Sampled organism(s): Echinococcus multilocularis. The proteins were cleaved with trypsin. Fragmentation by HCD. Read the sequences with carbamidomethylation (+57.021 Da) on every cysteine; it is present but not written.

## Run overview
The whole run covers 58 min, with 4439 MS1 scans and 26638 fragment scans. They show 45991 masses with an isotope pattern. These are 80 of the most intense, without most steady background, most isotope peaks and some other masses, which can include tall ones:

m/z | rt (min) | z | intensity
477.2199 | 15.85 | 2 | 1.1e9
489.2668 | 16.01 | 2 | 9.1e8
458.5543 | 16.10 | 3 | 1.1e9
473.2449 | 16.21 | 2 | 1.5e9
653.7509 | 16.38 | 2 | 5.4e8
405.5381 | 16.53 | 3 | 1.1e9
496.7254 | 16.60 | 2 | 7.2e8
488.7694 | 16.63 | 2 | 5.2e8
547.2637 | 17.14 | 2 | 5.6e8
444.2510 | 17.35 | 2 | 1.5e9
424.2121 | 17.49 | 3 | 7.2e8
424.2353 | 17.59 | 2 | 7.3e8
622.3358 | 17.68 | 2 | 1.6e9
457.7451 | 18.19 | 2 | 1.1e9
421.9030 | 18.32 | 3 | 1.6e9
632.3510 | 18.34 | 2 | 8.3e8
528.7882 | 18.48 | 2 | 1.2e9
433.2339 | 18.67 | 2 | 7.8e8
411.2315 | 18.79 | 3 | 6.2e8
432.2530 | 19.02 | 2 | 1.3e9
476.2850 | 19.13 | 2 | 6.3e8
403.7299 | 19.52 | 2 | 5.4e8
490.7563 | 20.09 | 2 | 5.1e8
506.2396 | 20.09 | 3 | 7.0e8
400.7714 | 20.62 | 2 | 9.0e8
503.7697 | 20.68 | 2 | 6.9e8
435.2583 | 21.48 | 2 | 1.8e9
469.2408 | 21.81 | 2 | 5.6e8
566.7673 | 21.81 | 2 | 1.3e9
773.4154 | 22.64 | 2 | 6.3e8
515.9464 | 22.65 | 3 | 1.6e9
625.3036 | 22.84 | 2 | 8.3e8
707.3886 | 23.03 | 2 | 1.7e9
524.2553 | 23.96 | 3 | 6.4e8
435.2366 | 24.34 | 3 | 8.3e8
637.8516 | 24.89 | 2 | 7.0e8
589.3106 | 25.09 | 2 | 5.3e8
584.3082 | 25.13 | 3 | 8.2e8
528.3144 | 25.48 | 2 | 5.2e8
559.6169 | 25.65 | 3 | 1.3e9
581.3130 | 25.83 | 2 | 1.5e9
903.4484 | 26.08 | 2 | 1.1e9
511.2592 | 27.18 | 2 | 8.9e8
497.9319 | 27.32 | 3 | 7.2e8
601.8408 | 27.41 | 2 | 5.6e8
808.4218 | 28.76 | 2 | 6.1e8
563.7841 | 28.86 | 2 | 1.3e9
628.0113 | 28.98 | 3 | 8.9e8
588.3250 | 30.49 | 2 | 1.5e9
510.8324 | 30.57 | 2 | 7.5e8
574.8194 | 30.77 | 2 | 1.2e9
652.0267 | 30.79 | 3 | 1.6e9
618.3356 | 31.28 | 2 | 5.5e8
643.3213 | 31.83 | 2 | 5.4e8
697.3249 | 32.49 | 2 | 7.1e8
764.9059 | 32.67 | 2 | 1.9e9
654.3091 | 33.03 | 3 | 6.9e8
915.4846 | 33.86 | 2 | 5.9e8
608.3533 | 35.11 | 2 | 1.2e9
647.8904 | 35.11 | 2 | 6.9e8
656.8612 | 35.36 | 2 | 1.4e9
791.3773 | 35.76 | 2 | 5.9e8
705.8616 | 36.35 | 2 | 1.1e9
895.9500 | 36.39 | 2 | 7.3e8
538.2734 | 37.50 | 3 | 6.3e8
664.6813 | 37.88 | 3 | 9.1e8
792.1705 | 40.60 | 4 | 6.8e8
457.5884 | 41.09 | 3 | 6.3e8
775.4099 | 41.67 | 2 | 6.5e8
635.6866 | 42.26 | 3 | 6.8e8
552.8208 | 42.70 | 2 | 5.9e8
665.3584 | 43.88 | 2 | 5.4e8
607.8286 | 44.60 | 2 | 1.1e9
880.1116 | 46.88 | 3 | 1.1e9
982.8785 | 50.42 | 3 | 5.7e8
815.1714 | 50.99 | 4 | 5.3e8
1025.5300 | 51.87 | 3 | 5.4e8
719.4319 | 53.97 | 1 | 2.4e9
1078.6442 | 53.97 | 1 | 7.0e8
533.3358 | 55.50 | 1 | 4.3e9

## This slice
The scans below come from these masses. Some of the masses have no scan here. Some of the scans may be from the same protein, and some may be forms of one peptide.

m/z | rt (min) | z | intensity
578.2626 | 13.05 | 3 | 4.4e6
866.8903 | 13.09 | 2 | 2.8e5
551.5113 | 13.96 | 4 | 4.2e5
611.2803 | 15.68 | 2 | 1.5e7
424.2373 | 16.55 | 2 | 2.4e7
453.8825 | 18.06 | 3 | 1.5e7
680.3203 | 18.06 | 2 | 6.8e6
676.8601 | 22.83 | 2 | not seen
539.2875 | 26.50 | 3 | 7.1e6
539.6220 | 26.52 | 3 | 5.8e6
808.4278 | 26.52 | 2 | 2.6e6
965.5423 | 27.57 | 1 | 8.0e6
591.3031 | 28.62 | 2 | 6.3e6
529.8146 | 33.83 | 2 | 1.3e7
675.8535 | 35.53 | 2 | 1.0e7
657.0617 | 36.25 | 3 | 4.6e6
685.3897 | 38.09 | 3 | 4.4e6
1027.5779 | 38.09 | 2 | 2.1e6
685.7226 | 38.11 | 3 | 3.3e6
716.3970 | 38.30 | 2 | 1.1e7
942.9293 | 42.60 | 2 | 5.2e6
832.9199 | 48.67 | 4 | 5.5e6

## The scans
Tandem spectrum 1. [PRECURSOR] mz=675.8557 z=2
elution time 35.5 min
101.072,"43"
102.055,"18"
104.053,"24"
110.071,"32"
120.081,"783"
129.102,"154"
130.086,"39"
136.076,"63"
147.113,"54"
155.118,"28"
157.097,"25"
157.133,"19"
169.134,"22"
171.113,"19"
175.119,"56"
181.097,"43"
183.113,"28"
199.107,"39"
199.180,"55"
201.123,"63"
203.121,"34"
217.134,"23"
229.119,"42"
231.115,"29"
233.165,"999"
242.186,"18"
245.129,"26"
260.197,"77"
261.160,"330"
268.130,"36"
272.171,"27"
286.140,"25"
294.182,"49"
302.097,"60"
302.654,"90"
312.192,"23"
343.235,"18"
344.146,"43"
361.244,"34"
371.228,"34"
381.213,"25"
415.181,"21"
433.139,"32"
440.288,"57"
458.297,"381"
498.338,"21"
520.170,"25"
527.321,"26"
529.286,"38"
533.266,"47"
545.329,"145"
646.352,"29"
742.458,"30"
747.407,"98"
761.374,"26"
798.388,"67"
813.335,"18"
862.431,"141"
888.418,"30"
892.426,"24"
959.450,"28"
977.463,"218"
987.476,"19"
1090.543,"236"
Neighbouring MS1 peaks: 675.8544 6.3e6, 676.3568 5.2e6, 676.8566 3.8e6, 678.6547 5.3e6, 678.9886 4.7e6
Assigned peaks: a2+ at 233.165 | immonium F at 120.081 | y4+ at 458.297 | b2+ at 261.160 | y10+ at 1090.543 | y9+ at 977.463 | y1-H2O+ at 129.102 | y5+ at 545.329 | y8+ at 862.431 | y7+ at 747.407 | y2+ at 260.197 | int(ID-CO) at 201.123 | int(DDA) at 302.097 | y4-H2O+ at 440.288 | y1+ at 147.113 | int(PTL-H2O) at 294.182 | int(IDD) at 344.146 | int(PT-H2O) at 181.097 | int(ID) at 229.119 | int(PT) at 199.107 | y1-NH3+ at 130.086 | int(SPT-H2O) at 268.130 | y3+ at 361.244 | int(DDAM) at 433.139 | y9-H2O+ at 959.450 | y5-H2O+ at 527.321 | int(SPT) at 286.140 | immonium M at 104.053 | int(PTL) at 312.192 | int(IDDA) at 415.181 | int(PT-CO) at 171.113 | y3-H2O+ at 343.235 | y2-H2O+ at 242.186
Assignment: FIIDDAMSPTLK - 0.99

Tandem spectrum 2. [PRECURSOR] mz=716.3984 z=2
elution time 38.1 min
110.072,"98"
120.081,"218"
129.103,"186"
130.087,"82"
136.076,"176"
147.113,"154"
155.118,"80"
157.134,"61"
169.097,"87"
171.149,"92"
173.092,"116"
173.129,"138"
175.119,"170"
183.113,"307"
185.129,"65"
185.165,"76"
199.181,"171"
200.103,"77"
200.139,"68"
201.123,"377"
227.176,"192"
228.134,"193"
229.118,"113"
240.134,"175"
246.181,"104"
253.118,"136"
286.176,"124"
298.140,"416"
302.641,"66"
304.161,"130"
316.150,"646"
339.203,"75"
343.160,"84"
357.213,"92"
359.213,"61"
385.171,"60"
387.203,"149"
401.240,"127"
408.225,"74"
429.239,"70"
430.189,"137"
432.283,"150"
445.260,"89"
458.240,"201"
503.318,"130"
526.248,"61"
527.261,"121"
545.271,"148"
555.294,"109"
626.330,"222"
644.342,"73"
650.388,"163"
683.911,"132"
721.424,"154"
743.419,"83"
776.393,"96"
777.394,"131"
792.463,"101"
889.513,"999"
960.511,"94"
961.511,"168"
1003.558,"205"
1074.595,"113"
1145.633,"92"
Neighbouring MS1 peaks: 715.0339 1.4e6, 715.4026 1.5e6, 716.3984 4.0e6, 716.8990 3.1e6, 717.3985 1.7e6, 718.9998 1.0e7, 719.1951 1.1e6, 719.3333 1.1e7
Assigned peaks: y9+ at 889.513 | b3+ at 316.150 | b3-H2O+ at 298.140 | b2+ at 201.123 | b2-H2O+ at 183.113 | immonium F at 120.081 | y10+ at 1003.558 | int(PAAFA) at 458.240 | int(LN) at 228.134 | y1-H2O+ at 129.103 | int(PAA) at 240.134 | y6+ at 650.388 | y1+ at 147.113 | y7+ at 721.424 | y4+ at 432.283 | int(PAAF) at 387.203 | int(PAAFAS) at 545.271 | a2+ at 173.129 | y5+ at 503.318 | a4+ at 401.240 | int(SVV) at 286.176 | int(DL) at 229.118 | y2+ at 246.181 | y8+ at 792.463 | int(ASVV) at 357.213 | y9++ at 445.260 | int(PA) at 169.097 | int(DLN) at 343.160 | y1-NH3+ at 130.087 | b4+ at 429.239 | int(LN-CO) at 200.139 | b5-NH3+ at 526.248
Assignment: LSDLNPAAFASVVK - 0.99

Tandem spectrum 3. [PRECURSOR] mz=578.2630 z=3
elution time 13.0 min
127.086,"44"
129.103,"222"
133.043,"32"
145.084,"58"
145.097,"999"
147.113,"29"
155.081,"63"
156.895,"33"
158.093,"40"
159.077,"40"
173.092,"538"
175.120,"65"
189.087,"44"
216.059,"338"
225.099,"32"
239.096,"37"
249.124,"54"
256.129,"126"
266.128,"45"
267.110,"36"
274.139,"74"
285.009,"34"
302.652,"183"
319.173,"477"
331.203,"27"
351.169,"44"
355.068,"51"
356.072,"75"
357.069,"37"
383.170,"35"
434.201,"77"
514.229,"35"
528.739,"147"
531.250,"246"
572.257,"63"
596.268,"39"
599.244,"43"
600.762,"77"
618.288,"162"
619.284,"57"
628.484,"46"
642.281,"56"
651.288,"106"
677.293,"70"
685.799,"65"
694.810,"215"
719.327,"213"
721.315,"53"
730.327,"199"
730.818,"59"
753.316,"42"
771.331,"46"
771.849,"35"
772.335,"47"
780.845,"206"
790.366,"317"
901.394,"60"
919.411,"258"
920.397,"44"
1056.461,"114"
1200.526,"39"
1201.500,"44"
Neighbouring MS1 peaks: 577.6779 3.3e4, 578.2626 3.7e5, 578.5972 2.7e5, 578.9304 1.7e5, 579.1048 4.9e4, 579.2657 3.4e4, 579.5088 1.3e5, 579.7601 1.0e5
Assigned peaks: a2+ at 145.097 | b2+ at 173.092 | y3+ at 319.173 | y8+ at 790.366 | y9+ at 919.411 | y5+ at 531.250 | y14++ at 694.810 | y7+ at 719.327 | y16++ at 780.845 | y15++ at 730.327 | y6+ at 618.288 | y10++ at 528.739 | b3-H2O+ at 256.129 | y10+ at 1056.461 | y13++ at 651.288 | y12++ at 600.762 | y4+ at 434.201 | b3+ at 274.139 | y1+ at 175.120 | y14-H2O++ at 685.799 | y11++ at 572.257 | b2-H2O+ at 155.081 | y9-H2O+ at 901.394 | y13-H2O++ at 642.281 | y15-H2O++ at 721.315 | y16-NH3++ at 772.335 | y5++ at 266.128 | y7-H2O++ at 351.169 | int(ST) at 189.087 | y1-NH3+ at 158.093 | int(AS) at 159.077 | y12+ at 1200.526 | int(HE) at 267.110 | int(TGSH) at 383.170 | y5-NH3+ at 514.229 | y16-H2O++ at 771.849 | int(SH) at 225.099
Assignment: TATASTGSHEATSPDGSR - 0.99

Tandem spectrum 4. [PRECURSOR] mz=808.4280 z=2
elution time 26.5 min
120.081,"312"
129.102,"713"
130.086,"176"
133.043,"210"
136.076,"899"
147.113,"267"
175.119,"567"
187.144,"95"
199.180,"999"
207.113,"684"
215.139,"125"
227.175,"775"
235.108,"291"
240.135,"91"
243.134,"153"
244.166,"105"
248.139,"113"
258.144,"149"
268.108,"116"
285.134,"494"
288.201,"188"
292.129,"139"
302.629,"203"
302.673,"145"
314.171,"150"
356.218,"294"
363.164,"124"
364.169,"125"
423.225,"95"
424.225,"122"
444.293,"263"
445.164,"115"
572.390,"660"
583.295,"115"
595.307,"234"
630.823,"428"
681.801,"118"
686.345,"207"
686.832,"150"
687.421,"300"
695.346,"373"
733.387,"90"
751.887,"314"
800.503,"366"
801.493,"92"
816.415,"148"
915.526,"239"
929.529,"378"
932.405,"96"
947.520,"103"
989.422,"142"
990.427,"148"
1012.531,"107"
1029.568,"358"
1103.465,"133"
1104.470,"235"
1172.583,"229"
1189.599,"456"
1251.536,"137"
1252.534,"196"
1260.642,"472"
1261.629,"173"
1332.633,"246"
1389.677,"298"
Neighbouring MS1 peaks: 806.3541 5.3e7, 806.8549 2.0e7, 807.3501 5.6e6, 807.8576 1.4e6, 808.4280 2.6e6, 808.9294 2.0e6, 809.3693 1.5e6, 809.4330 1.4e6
Assigned peaks: a2+ at 199.180 | b2+ at 227.175 | y5+ at 572.390 | y1+ at 175.119 | y11+ at 1260.642 | y10+ at 1189.599 | y11++ at 630.823 | y12++ at 695.346 | y7+ at 800.503 | y9+ at 1029.568 | y13++ at 751.887 | y6+ at 687.421 | y12+ at 1389.677 | b3+ at 356.218 | y4+ at 444.293 | y8+ at 915.526 | y10++ at 595.307 | immonium C(cam) at 133.043 | y12-H2O++ at 686.345 | y2+ at 288.201 | int(LE) at 243.134 | y12-NH3++ at 686.832 | int(LEA) at 314.171 | int(LE-CO) at 215.139 | y9-NH3+ at 1012.531
Assignment: ILEACNDIDKGVIR - 0.99

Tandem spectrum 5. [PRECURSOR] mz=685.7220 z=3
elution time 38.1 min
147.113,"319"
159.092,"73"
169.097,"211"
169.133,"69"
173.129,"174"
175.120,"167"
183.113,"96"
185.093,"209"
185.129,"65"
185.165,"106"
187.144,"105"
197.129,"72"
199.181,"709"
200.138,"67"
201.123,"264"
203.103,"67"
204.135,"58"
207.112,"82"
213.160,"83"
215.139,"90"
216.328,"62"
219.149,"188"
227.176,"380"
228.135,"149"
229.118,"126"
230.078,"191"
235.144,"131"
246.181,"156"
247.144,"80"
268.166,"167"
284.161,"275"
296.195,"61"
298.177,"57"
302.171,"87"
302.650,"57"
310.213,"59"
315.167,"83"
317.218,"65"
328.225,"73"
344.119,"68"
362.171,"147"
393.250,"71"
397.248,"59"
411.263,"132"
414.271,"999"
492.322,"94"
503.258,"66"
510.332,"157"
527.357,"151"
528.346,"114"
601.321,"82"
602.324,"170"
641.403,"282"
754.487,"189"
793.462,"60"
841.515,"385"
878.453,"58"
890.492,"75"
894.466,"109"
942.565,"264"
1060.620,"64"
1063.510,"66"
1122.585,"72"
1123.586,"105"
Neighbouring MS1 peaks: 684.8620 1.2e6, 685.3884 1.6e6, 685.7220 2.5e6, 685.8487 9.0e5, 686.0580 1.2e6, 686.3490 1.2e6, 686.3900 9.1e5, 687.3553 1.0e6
Assigned peaks: y4+ at 414.271 | a2+ at 199.181 | y8+ at 841.515 | b2+ at 227.176 | y1+ at 147.113 | y6+ at 641.403 | int(TTV-H2O) at 284.161 | int(TV) at 201.123 | y9+ at 942.565 | int(PA) at 169.097 | int(TT-H2O) at 185.093 | int(ND) at 230.078 | y7+ at 754.487 | int(TV-CO) at 173.129 | int(PAV) at 268.166 | b5-H2O+ at 510.332 | y2+ at 246.181 | y5+ at 527.357 | int(IN) at 228.135 | b4-H2O+ at 411.263 | b5+ at 528.346 | int(VI-CO) at 185.165 | int(LT-CO) at 187.144 | int(TV-H2O) at 183.113 | int(LT) at 215.139 | int(TTV) at 302.171 | int(SLN) at 315.167 | int(VI) at 213.160 | b3+ at 328.225 | int(LT-H2O) at 197.129 | int(NDN) at 344.119 | int(TT) at 203.103 | int(IN-CO) at 200.138 | y3+ at 317.218 | b3-H2O+ at 310.213 | y4-NH3+ at 397.248
Assignment: LLTTVINDNQTSLNLPAVK at M+1 - 0.98

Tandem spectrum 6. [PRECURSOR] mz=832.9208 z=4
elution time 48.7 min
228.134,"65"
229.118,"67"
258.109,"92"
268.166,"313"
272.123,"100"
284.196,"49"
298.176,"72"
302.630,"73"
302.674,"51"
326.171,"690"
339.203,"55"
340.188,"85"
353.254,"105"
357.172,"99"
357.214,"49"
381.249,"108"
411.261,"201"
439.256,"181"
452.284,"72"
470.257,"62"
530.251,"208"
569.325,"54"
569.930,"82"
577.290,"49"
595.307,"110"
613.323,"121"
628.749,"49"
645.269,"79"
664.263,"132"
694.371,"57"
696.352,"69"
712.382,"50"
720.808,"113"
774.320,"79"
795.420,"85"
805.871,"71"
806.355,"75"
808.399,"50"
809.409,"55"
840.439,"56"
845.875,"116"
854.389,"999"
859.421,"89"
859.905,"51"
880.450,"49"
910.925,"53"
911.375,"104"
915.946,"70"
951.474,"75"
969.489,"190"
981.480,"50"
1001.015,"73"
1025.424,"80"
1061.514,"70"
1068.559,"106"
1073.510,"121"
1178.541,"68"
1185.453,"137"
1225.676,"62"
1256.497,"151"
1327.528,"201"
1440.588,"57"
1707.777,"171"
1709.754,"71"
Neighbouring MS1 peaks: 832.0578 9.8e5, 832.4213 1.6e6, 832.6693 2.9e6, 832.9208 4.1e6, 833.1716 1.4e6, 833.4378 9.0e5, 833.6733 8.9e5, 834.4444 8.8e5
Assigned peaks: y15++ at 854.389 | int(LPD) at 326.171 | int(IPG) at 268.166 | y4+ at 530.251 | y11+ at 1327.528 | b9+ at 969.489 | int(PELV) at 439.256 | y15+ at 1707.777 | y10+ at 1256.497 | y9+ at 1185.453 | y11++ at 664.263 | b6+ at 613.323 | y19++ at 1073.510 | y15-NH3++ at 845.875 | y12++ at 720.808 | b6-H2O+ at 595.307 | int(LIPG) at 381.249 | b10+ at 1068.559 | y7+ at 911.375 | int(SSP) at 272.123 | int(QE) at 258.109 | int(PEL) at 340.188 | y15+++ at 569.930 | y8+ at 1025.424 | y5+ at 645.269 | y6+ at 774.320 | b9-H2O+ at 951.474 | int(PGLIA) at 452.284 | y14++ at 805.871 | int(PELVQE) at 696.352 | int(EV) at 229.118 | int(VQ) at 228.134 | int(ELVQ) at 470.257 | y12+ at 1440.588 | b7-H2O+ at 694.371 | b8+ at 840.439 | y16++ at 910.925 | b7+ at 712.382 | y10++ at 628.749 | int(GLI) at 284.196
Assignment: VSSPELVQEVLPDLIPGLIAACNHEDSHMR at M+2 - 0.99

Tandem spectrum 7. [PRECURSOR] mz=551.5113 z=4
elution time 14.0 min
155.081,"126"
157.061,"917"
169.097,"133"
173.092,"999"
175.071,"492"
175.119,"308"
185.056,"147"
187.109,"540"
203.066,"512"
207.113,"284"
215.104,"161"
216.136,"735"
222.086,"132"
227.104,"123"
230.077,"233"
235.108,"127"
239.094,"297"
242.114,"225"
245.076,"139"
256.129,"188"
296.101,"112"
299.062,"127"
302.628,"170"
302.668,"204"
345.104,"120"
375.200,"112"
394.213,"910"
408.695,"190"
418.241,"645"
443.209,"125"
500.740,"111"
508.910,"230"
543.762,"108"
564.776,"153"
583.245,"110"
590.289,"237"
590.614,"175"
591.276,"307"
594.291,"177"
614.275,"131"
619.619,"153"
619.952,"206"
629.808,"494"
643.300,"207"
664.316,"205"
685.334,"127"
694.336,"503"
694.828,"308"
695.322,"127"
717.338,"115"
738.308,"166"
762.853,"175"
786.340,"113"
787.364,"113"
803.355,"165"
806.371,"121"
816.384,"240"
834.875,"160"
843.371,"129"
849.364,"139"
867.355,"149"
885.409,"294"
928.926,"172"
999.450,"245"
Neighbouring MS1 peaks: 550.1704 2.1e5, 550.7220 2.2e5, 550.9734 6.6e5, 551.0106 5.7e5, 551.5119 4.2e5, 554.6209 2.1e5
Assigned peaks: b2+ at 173.092 | y7++ at 394.213 | y13++ at 694.336 | y12++ at 629.808 | y1+ at 175.119 | y17++ at 885.409 | y14+++ at 508.910 | y19+++ at 643.300 | y18+++ isotope at 619.952 | b3-H2O+ at 256.129 | y11++ at 594.291 | y17+++ at 590.614 | y14++ at 762.853 | y18++ at 928.926 | y16++ at 834.875 | y18+++ at 619.619 | b18-NH3++ at 849.364 | y13-H2O++ at 685.334 | b2-H2O+ at 155.081 | y8-NH3++ at 443.209 | y15++ at 806.371 | y10++ at 543.762
Assignment: TATASTGSHEATSPDGSRTPNR at M+2 - 0.99

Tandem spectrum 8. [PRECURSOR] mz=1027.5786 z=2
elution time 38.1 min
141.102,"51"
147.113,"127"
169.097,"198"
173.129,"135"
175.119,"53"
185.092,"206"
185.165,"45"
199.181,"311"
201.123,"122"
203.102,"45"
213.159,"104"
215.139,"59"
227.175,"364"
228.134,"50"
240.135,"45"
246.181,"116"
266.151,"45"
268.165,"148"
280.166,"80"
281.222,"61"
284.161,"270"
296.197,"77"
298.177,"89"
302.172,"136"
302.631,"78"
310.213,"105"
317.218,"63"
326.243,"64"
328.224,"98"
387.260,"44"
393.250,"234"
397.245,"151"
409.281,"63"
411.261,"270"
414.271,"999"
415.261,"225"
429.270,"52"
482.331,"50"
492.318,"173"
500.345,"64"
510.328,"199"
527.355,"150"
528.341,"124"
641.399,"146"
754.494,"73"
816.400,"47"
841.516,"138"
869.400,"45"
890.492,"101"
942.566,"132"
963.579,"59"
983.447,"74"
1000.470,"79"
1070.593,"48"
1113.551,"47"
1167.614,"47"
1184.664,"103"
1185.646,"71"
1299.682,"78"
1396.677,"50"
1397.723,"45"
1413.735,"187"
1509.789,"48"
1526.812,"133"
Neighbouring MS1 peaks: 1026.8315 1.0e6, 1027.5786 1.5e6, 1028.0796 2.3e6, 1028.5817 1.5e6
Assigned peaks: y4+ at 414.271 | b2+ at 227.175 | a2+ at 199.181 | b4-H2O+ at 411.261 | int(TTV-H2O) at 284.161 | int(TT-H2O) at 185.092 | b5-H2O+ at 510.328 | int(PA) at 169.097 | y4-NH3+ at 397.245 | y5+ at 527.355 | int(PAV) at 268.165 | y6+ at 641.399 | y8+ at 841.516 | int(TTV) at 302.172 | int(TV-CO) at 173.129 | y14+ at 1526.812 | y9+ at 942.566 | y1+ at 147.113 | b5+ at 528.341 | int(TV) at 201.123 | y2+ at 246.181 | b3-H2O+ at 310.213 | int(VI) at 213.159 | y11+ at 1184.664 | b3+ at 328.224 | y12+ at 1299.682 | a5+ at 500.345 | y3+ at 317.218 | int(LT) at 215.139 | b4+ at 429.270 | int(PA-CO) at 141.102 | int(IN) at 228.134 | b14-H2O+ at 1509.789 | int(TT) at 203.102 | int(VI-CO) at 185.165
Assignment: LLTTVINDNQTSLNLPAVK - 0.99

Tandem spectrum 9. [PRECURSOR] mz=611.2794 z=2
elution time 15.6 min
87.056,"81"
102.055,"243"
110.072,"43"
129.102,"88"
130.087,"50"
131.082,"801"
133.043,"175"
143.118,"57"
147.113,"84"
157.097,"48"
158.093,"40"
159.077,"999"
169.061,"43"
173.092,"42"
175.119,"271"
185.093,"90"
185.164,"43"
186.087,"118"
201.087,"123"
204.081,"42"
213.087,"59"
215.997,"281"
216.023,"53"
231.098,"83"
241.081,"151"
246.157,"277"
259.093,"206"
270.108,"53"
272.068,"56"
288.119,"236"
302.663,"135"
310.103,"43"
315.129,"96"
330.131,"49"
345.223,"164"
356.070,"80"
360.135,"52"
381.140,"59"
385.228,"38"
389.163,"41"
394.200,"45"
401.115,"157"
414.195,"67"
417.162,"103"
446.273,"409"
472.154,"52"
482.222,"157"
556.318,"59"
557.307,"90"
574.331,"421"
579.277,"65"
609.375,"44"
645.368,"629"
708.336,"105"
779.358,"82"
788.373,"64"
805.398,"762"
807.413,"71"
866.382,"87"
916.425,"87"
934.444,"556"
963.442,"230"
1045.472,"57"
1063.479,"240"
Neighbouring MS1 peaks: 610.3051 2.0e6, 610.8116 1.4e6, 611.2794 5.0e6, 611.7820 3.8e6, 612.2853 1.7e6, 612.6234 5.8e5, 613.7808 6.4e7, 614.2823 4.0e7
Assigned peaks: b2+ at 159.077 | a2+ at 131.082 | y7+ at 805.398 | y6+ at 645.368 | y8+ at 934.444 | y5+ at 574.331 | y4+ at 446.273 | y2+ at 246.157 | y1+ at 175.119 | immonium E at 102.055 | y9+ at 1063.479 | b3+ at 288.119 | int(EE) at 259.093 | immonium C(cam) at 133.043 | y3+ at 345.223 | int(EE-H2O) at 241.081 | int(AE) at 201.087 | b4+ at 417.162 | y5-NH3+ at 557.307 | y8-H2O+ at 916.425 | int(EE-CO) at 231.098 | y7-NH3+ at 788.373 | y5-H2O+ at 556.318 | y9-H2O+ at 1045.472 | b3-H2O+ at 270.108 | int(CAQ) at 360.135 | int(AEE) at 330.131 | y7-H2O++ at 394.200 | int(AE-CO) at 173.092 | y1-NH3+ at 158.093
Assignment: SAEECAQTVAR - 0.99

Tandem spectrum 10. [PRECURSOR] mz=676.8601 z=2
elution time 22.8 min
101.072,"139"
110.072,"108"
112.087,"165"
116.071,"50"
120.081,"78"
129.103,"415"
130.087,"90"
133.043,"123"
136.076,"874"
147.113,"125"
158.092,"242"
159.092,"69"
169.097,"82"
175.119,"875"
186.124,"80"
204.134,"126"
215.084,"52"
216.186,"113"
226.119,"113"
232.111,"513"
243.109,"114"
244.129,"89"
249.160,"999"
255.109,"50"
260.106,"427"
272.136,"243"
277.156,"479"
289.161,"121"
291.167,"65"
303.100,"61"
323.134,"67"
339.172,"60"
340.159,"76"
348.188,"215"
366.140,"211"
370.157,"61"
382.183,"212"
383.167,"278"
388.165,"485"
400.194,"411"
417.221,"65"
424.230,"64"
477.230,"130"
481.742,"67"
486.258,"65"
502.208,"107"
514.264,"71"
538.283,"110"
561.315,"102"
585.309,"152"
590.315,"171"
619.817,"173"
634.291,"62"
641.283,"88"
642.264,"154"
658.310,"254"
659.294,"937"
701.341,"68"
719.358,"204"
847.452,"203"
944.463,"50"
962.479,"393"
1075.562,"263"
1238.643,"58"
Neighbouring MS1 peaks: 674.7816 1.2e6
Assigned peaks: a2+ at 249.160 | immonium Y at 136.076 | b2+ at 277.156 | y1-H2O+ at 129.103 | y9+ at 962.479 | y10+ at 1075.562 | y4+ at 348.188 | y7+ at 719.358 | y8+ at 847.452 | y11++ at 619.817 | y6+ at 590.315 | y5+ at 477.230 | y2+ at 204.134 | y1+ at 147.113 | y10++ at 538.283 | y1-NH3+ at 130.087 | y2-H2O+ at 186.124 | y7-H2O+ at 701.341 | y9++ at 481.742 | y3+ at 291.167 | int(IDKE) at 486.258 | y8++ at 424.230 | y9-H2O+ at 944.463
Assignment: IYIDKELEGSGK at M+1 - 0.99

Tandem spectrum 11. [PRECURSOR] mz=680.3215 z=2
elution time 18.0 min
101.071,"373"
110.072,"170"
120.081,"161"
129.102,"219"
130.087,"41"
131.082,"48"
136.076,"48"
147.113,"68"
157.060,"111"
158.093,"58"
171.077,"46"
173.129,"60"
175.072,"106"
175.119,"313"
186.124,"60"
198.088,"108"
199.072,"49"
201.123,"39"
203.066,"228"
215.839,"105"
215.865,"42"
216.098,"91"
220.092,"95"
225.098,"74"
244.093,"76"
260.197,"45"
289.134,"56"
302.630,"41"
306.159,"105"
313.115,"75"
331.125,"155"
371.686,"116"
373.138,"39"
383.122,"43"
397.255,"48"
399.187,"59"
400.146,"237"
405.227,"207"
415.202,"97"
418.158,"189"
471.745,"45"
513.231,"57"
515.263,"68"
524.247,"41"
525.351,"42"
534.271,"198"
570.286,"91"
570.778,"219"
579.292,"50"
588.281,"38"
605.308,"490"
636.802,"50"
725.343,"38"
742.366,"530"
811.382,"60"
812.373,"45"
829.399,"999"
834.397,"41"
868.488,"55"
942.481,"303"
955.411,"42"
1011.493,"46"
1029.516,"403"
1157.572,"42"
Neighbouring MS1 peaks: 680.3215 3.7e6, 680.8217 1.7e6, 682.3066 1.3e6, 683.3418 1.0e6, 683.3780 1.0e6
Assigned peaks: y7+ at 829.399 | y6+ at 742.366 | y5+ at 605.308 | y9+ at 1029.516 | immonium Q at 101.071 | y1+ at 175.119 | y8+ at 942.481 | b4-H2O+ at 400.146 | b2+ at 203.066 | y10-NH3++ at 570.778 | y3+ at 405.227 | y4+ at 534.271 | b4+ at 418.158 | immonium H at 110.072 | b3+ at 331.125 | y6++ at 371.686 | int(QS-H2O) at 198.088 | a2+ at 175.072 | y2+ at 306.159 | y7++ at 415.202 | y10-H2O++ at 570.286 | int(QS) at 216.098 | int(DQ) at 244.093 | b3-H2O+ at 313.115 | int(SH) at 225.098 | y9++ at 515.263 | y7-H2O+ at 811.382 | int(SL-CO) at 173.129 | y1-NH3+ at 158.093 | b5-H2O+ at 513.231 | y2-NH3+ at 289.134 | y10++ at 579.292 | y11++ at 636.802 | y8++ at 471.745 | y7-NH3+ at 812.373 | y10+ at 1157.572 | b9+ at 955.411 | int(SL) at 201.123 | y5-NH3+ at 588.281 | y6-NH3+ at 725.343
Assignment: SDQSLSHAEVMR - 0.99

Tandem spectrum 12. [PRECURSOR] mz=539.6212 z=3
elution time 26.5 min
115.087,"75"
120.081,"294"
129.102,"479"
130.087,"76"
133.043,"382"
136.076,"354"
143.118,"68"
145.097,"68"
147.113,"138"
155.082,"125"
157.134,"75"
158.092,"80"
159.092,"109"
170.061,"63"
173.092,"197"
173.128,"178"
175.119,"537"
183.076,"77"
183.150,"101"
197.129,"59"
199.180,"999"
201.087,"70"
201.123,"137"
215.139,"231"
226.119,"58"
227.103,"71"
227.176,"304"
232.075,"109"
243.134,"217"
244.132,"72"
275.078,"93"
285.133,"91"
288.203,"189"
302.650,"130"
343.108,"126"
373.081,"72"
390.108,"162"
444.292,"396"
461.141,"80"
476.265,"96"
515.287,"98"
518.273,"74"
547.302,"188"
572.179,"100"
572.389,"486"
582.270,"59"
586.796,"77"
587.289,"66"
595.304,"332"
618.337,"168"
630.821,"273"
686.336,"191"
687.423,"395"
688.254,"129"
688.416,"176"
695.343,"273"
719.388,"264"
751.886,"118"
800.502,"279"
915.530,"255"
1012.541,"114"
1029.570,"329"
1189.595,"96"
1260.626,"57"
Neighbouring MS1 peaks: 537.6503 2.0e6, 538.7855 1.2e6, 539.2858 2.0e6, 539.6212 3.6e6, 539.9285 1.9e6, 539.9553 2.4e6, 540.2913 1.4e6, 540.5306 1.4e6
Assigned peaks: a2+ at 199.180 | y1+ at 175.119 | y5+ at 572.389 | y4+ at 444.292 | y6+ at 687.423 | immonium C(cam) at 133.043 | y10++ at 595.304 | y9+ at 1029.570 | b2+ at 227.176 | y7+ at 800.502 | y11++ at 630.821 | y12++ at 695.343 | y8+ at 915.530 | int(LE-CO) at 215.139 | int(LE) at 243.134 | int(EA-CO) at 173.092 | y12-H2O++ at 686.336 | y2+ at 288.203 | int(CND) at 390.108 | y13++ at 751.886 | y9-NH3+ at 1012.541 | int(AC) at 232.075 | y9++ at 515.287 | y10+ at 1189.595 | y1-NH3+ at 158.092 | int(EA-H2O) at 183.076 | int(EA) at 201.087 | b5+ at 587.289 | y11+ at 1260.626
Assignment: ILEACNDIDKGVIR at M+1 - 0.99

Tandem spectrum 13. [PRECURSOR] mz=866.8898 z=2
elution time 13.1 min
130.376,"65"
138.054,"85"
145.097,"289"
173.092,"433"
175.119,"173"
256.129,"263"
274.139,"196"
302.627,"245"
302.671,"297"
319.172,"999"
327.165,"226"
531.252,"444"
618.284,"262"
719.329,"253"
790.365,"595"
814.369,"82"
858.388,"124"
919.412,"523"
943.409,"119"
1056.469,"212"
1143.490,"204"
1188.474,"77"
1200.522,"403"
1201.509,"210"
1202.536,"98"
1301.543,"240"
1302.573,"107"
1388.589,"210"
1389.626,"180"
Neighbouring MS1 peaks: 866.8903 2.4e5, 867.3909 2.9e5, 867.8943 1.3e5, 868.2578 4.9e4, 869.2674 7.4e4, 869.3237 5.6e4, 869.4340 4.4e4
The same neutral mass as scan 3, at another charge and at about the same time. The peaks in common include scan 3's y3+, y5+, y6+, y7+, y8+, y9+, y10+ and y12+.
Assigned peaks: y3+ at 319.172 | y8+ at 790.365 | y9+ at 919.412 | y5+ at 531.252 | b2+ at 173.092 | y12+ at 1200.522 | a2+ at 145.097 | b3-H2O+ at 256.129 | y6+ at 618.284 | y7+ at 719.329 | b4-H2O+ at 327.165 | y10+ at 1056.469 | y14+ at 1388.589 | y11+ at 1143.490 | b3+ at 274.139 | y1+ at 175.119 | b10+ at 943.409 | b13+ at 1202.536 | b9+ at 814.369
Assignment: TATASTGSHEATSPDGSR - 0.99

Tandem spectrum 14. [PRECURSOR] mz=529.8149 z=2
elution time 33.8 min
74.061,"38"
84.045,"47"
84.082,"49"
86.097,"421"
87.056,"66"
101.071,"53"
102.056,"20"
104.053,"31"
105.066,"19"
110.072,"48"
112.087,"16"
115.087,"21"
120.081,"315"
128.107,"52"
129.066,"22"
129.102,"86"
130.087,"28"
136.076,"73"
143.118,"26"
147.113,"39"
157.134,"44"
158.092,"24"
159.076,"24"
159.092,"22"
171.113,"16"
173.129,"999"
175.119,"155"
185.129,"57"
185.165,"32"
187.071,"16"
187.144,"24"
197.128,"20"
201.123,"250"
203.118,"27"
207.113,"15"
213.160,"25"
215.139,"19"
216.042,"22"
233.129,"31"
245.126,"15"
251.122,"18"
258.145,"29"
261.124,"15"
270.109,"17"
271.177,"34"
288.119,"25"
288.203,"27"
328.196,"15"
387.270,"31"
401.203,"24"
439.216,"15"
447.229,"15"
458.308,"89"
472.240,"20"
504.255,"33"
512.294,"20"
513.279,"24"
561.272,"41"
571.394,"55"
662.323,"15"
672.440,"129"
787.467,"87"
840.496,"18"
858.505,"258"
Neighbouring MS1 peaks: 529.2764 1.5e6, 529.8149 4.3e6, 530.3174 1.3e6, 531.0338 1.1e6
Assigned peaks: a2+ at 173.129 | immonium L/I at 86.097 | y8+ at 858.505 | b2+ at 201.123 | y1+ at 175.119 | y6+ at 672.440 | y4+ at 458.308 | y7+ at 787.467 | int(IA) at 185.129 | y5+ at 571.394 | int(IA-CO) at 157.134 | immonium T at 74.061 | y2-NH3+ at 271.177 | int(VI-CO) at 185.165 | y3+ at 387.270 | y2+ at 288.203 | int(AV-CO) at 143.118 | int(VI) at 213.160 | int(ADT) at 288.119 | int(IADT) at 401.203 | int(TL-CO) at 187.144 | y1-NH3+ at 158.092 | int(AD-CO) at 159.076 | int(TL-H2O) at 197.128 | int(TL) at 215.139 | y8-H2O+ at 840.496 | int(ADT-H2O) at 270.109 | int(AV) at 171.113 | immonium R-NH3 at 112.087 | int(AD) at 187.071
Assignment: SIADTLAVIR - 0.99

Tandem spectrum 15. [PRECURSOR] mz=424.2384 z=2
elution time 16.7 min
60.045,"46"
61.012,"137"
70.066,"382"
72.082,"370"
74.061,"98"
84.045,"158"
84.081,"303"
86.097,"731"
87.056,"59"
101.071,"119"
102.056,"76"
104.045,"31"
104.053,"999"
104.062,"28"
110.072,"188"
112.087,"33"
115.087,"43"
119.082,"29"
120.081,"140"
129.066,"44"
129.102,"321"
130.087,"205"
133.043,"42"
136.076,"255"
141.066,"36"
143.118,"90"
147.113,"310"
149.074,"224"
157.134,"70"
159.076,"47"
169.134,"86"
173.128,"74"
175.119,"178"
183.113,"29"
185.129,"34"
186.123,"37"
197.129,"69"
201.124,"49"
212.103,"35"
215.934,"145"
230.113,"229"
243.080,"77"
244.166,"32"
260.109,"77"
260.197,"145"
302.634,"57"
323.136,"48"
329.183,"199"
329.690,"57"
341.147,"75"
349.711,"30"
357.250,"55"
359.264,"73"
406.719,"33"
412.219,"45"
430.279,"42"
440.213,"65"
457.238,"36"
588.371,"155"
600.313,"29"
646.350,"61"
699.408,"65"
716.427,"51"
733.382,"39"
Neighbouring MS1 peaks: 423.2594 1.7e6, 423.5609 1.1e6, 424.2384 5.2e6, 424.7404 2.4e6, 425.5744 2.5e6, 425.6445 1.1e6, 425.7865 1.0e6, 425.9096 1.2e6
Assigned peaks: immonium M at 104.053 | immonium L/I at 86.097 | immonium V at 72.082 | y1-H2O+ at 129.102 | y1+ at 147.113 | immonium K-NH3 at 84.081 | int(QT) at 230.113 | y1-NH3+ at 130.087 | int(TQV) at 329.183 | immonium Q-NH3 at 84.045 | y5+ at 588.371 | y2+ at 260.197 | immonium Q at 101.071 | immonium T at 74.061 | b2-NH3+ at 243.080 | b2+ at 260.109 | y3+ at 359.264 | y6-NH3+ at 699.408 | y6+ at 716.427 | int(QTQV) at 457.238 | int(QT-H2O) at 212.103 | y4++ at 244.166 | y6-H2O++ at 349.711
Assignment: MQTQVIK - 0.99

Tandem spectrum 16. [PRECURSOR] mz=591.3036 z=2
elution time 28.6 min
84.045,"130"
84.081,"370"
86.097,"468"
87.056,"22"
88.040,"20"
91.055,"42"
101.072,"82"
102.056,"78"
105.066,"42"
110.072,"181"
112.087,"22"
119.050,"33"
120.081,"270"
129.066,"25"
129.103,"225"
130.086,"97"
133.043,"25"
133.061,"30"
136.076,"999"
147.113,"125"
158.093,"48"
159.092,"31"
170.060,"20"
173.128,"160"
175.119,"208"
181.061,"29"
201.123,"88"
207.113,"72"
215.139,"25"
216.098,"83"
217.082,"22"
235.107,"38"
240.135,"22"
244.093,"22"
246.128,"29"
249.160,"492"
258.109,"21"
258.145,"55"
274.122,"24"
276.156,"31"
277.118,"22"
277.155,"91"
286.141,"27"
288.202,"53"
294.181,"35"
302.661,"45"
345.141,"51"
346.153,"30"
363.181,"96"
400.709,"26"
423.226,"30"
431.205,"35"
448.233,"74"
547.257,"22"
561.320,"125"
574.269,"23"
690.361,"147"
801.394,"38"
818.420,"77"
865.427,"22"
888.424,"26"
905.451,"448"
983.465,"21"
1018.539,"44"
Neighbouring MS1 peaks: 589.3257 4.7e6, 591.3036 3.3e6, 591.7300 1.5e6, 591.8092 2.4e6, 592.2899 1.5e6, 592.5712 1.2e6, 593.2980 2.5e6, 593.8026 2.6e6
Assigned peaks: immonium Y at 136.076 | a2+ at 249.160 | immonium L/I at 86.097 | y7+ at 905.451 | y1+ at 175.119 | int(LS-CO) at 173.128 | y5+ at 690.361 | immonium E-H2O at 84.045 | y4+ at 561.320 | b2+ at 277.155 | int(LS) at 201.123 | int(SQ) at 216.098 | immonium Q at 101.072 | immonium E at 102.056 | y6+ at 818.420 | y3+ at 448.233 | y2+ at 288.202 | int(SQE) at 345.141 | y1-NH3+ at 158.093 | y8+ at 1018.539 | y6-NH3+ at 801.394 | y3-NH3+ at 431.205 | int(LC-CO) at 246.128 | y6-H2O++ at 400.709 | y7-NH3+ at 888.424 | immonium C(cam) at 133.043 | int(LC) at 274.122 | immonium R-NH3 at 112.087 | int(QE) at 258.109
Assignment: YLSQELCLR - 0.99

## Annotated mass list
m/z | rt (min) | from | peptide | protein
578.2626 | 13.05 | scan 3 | TATASTGSHEATSPDGSR | CLIP associating protein 1 (A0A068YGV2)
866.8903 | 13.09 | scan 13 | TATASTGSHEATSPDGSR | CLIP associating protein 1 (A0A068YGV2)
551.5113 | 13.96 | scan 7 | TATASTGSHEATSPDGSRTPNR at M+2 | CLIP associating protein 1 (A0A068YGV2)
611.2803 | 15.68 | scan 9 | SAEECAQTVAR | CLIP associating protein 1 (A0A068YGV2)
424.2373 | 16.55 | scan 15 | MQTQVIK | CLIP associating protein 1 (A0A068YGV2)
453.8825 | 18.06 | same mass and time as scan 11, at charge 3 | SDQSLSHAEVMR | CLIP associating protein 1 (A0A068YGV2)
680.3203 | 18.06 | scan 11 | SDQSLSHAEVMR | CLIP associating protein 1 (A0A068YGV2)
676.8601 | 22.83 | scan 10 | IYIDKELEGSGK at M+1 | CLIP associating protein 1 (A0A068YGV2)
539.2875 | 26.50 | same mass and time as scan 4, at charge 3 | ILEACNDIDKGVIR | CLIP associating protein 1 (A0A068YGV2)
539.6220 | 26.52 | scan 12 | ILEACNDIDKGVIR at M+1 | CLIP associating protein 1 (A0A068YGV2)
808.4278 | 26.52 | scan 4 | ILEACNDIDKGVIR | CLIP associating protein 1 (A0A068YGV2)
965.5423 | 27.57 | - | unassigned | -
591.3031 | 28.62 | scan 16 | YLSQELCLR | CLIP associating protein 1 (A0A068YGV2)
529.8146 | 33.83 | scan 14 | SIADTLAVIR | CLIP associating protein 1 (A0A068YGV2)
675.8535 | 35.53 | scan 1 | FIIDDAMSPTLK | CLIP associating protein 1 (A0A068YGV2)
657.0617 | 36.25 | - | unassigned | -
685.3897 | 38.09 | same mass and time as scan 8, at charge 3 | LLTTVINDNQTSLNLPAVK | CLIP associating protein 1 (A0A068YGV2)
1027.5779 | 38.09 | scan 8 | LLTTVINDNQTSLNLPAVK | CLIP associating protein 1 (A0A068YGV2)
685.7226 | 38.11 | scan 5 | LLTTVINDNQTSLNLPAVK at M+1 | CLIP associating protein 1 (A0A068YGV2)
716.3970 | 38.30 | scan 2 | LSDLNPAAFASVVK | CLIP associating protein 1 (A0A068YGV2)
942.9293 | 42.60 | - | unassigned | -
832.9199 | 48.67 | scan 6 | VSSPELVQEVLPDLIPGLIAACNHEDSHMR at M+2 | CLIP associating protein 1 (A0A068YGV2)

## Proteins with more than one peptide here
- Scans 1, 2, 3, 4, 5, 6, 7, 8, 9, 10, 11, 12, 13, 14, 15 and 16: 13 peptides of CLIP associating protein 1 (EmuJ_000910700, A0A068YGV2). These scans cover residues 543-554, 615-624, 639-650, 708-721, 741-762, 1010-1099 and 1134-1145 of its 1159 residues.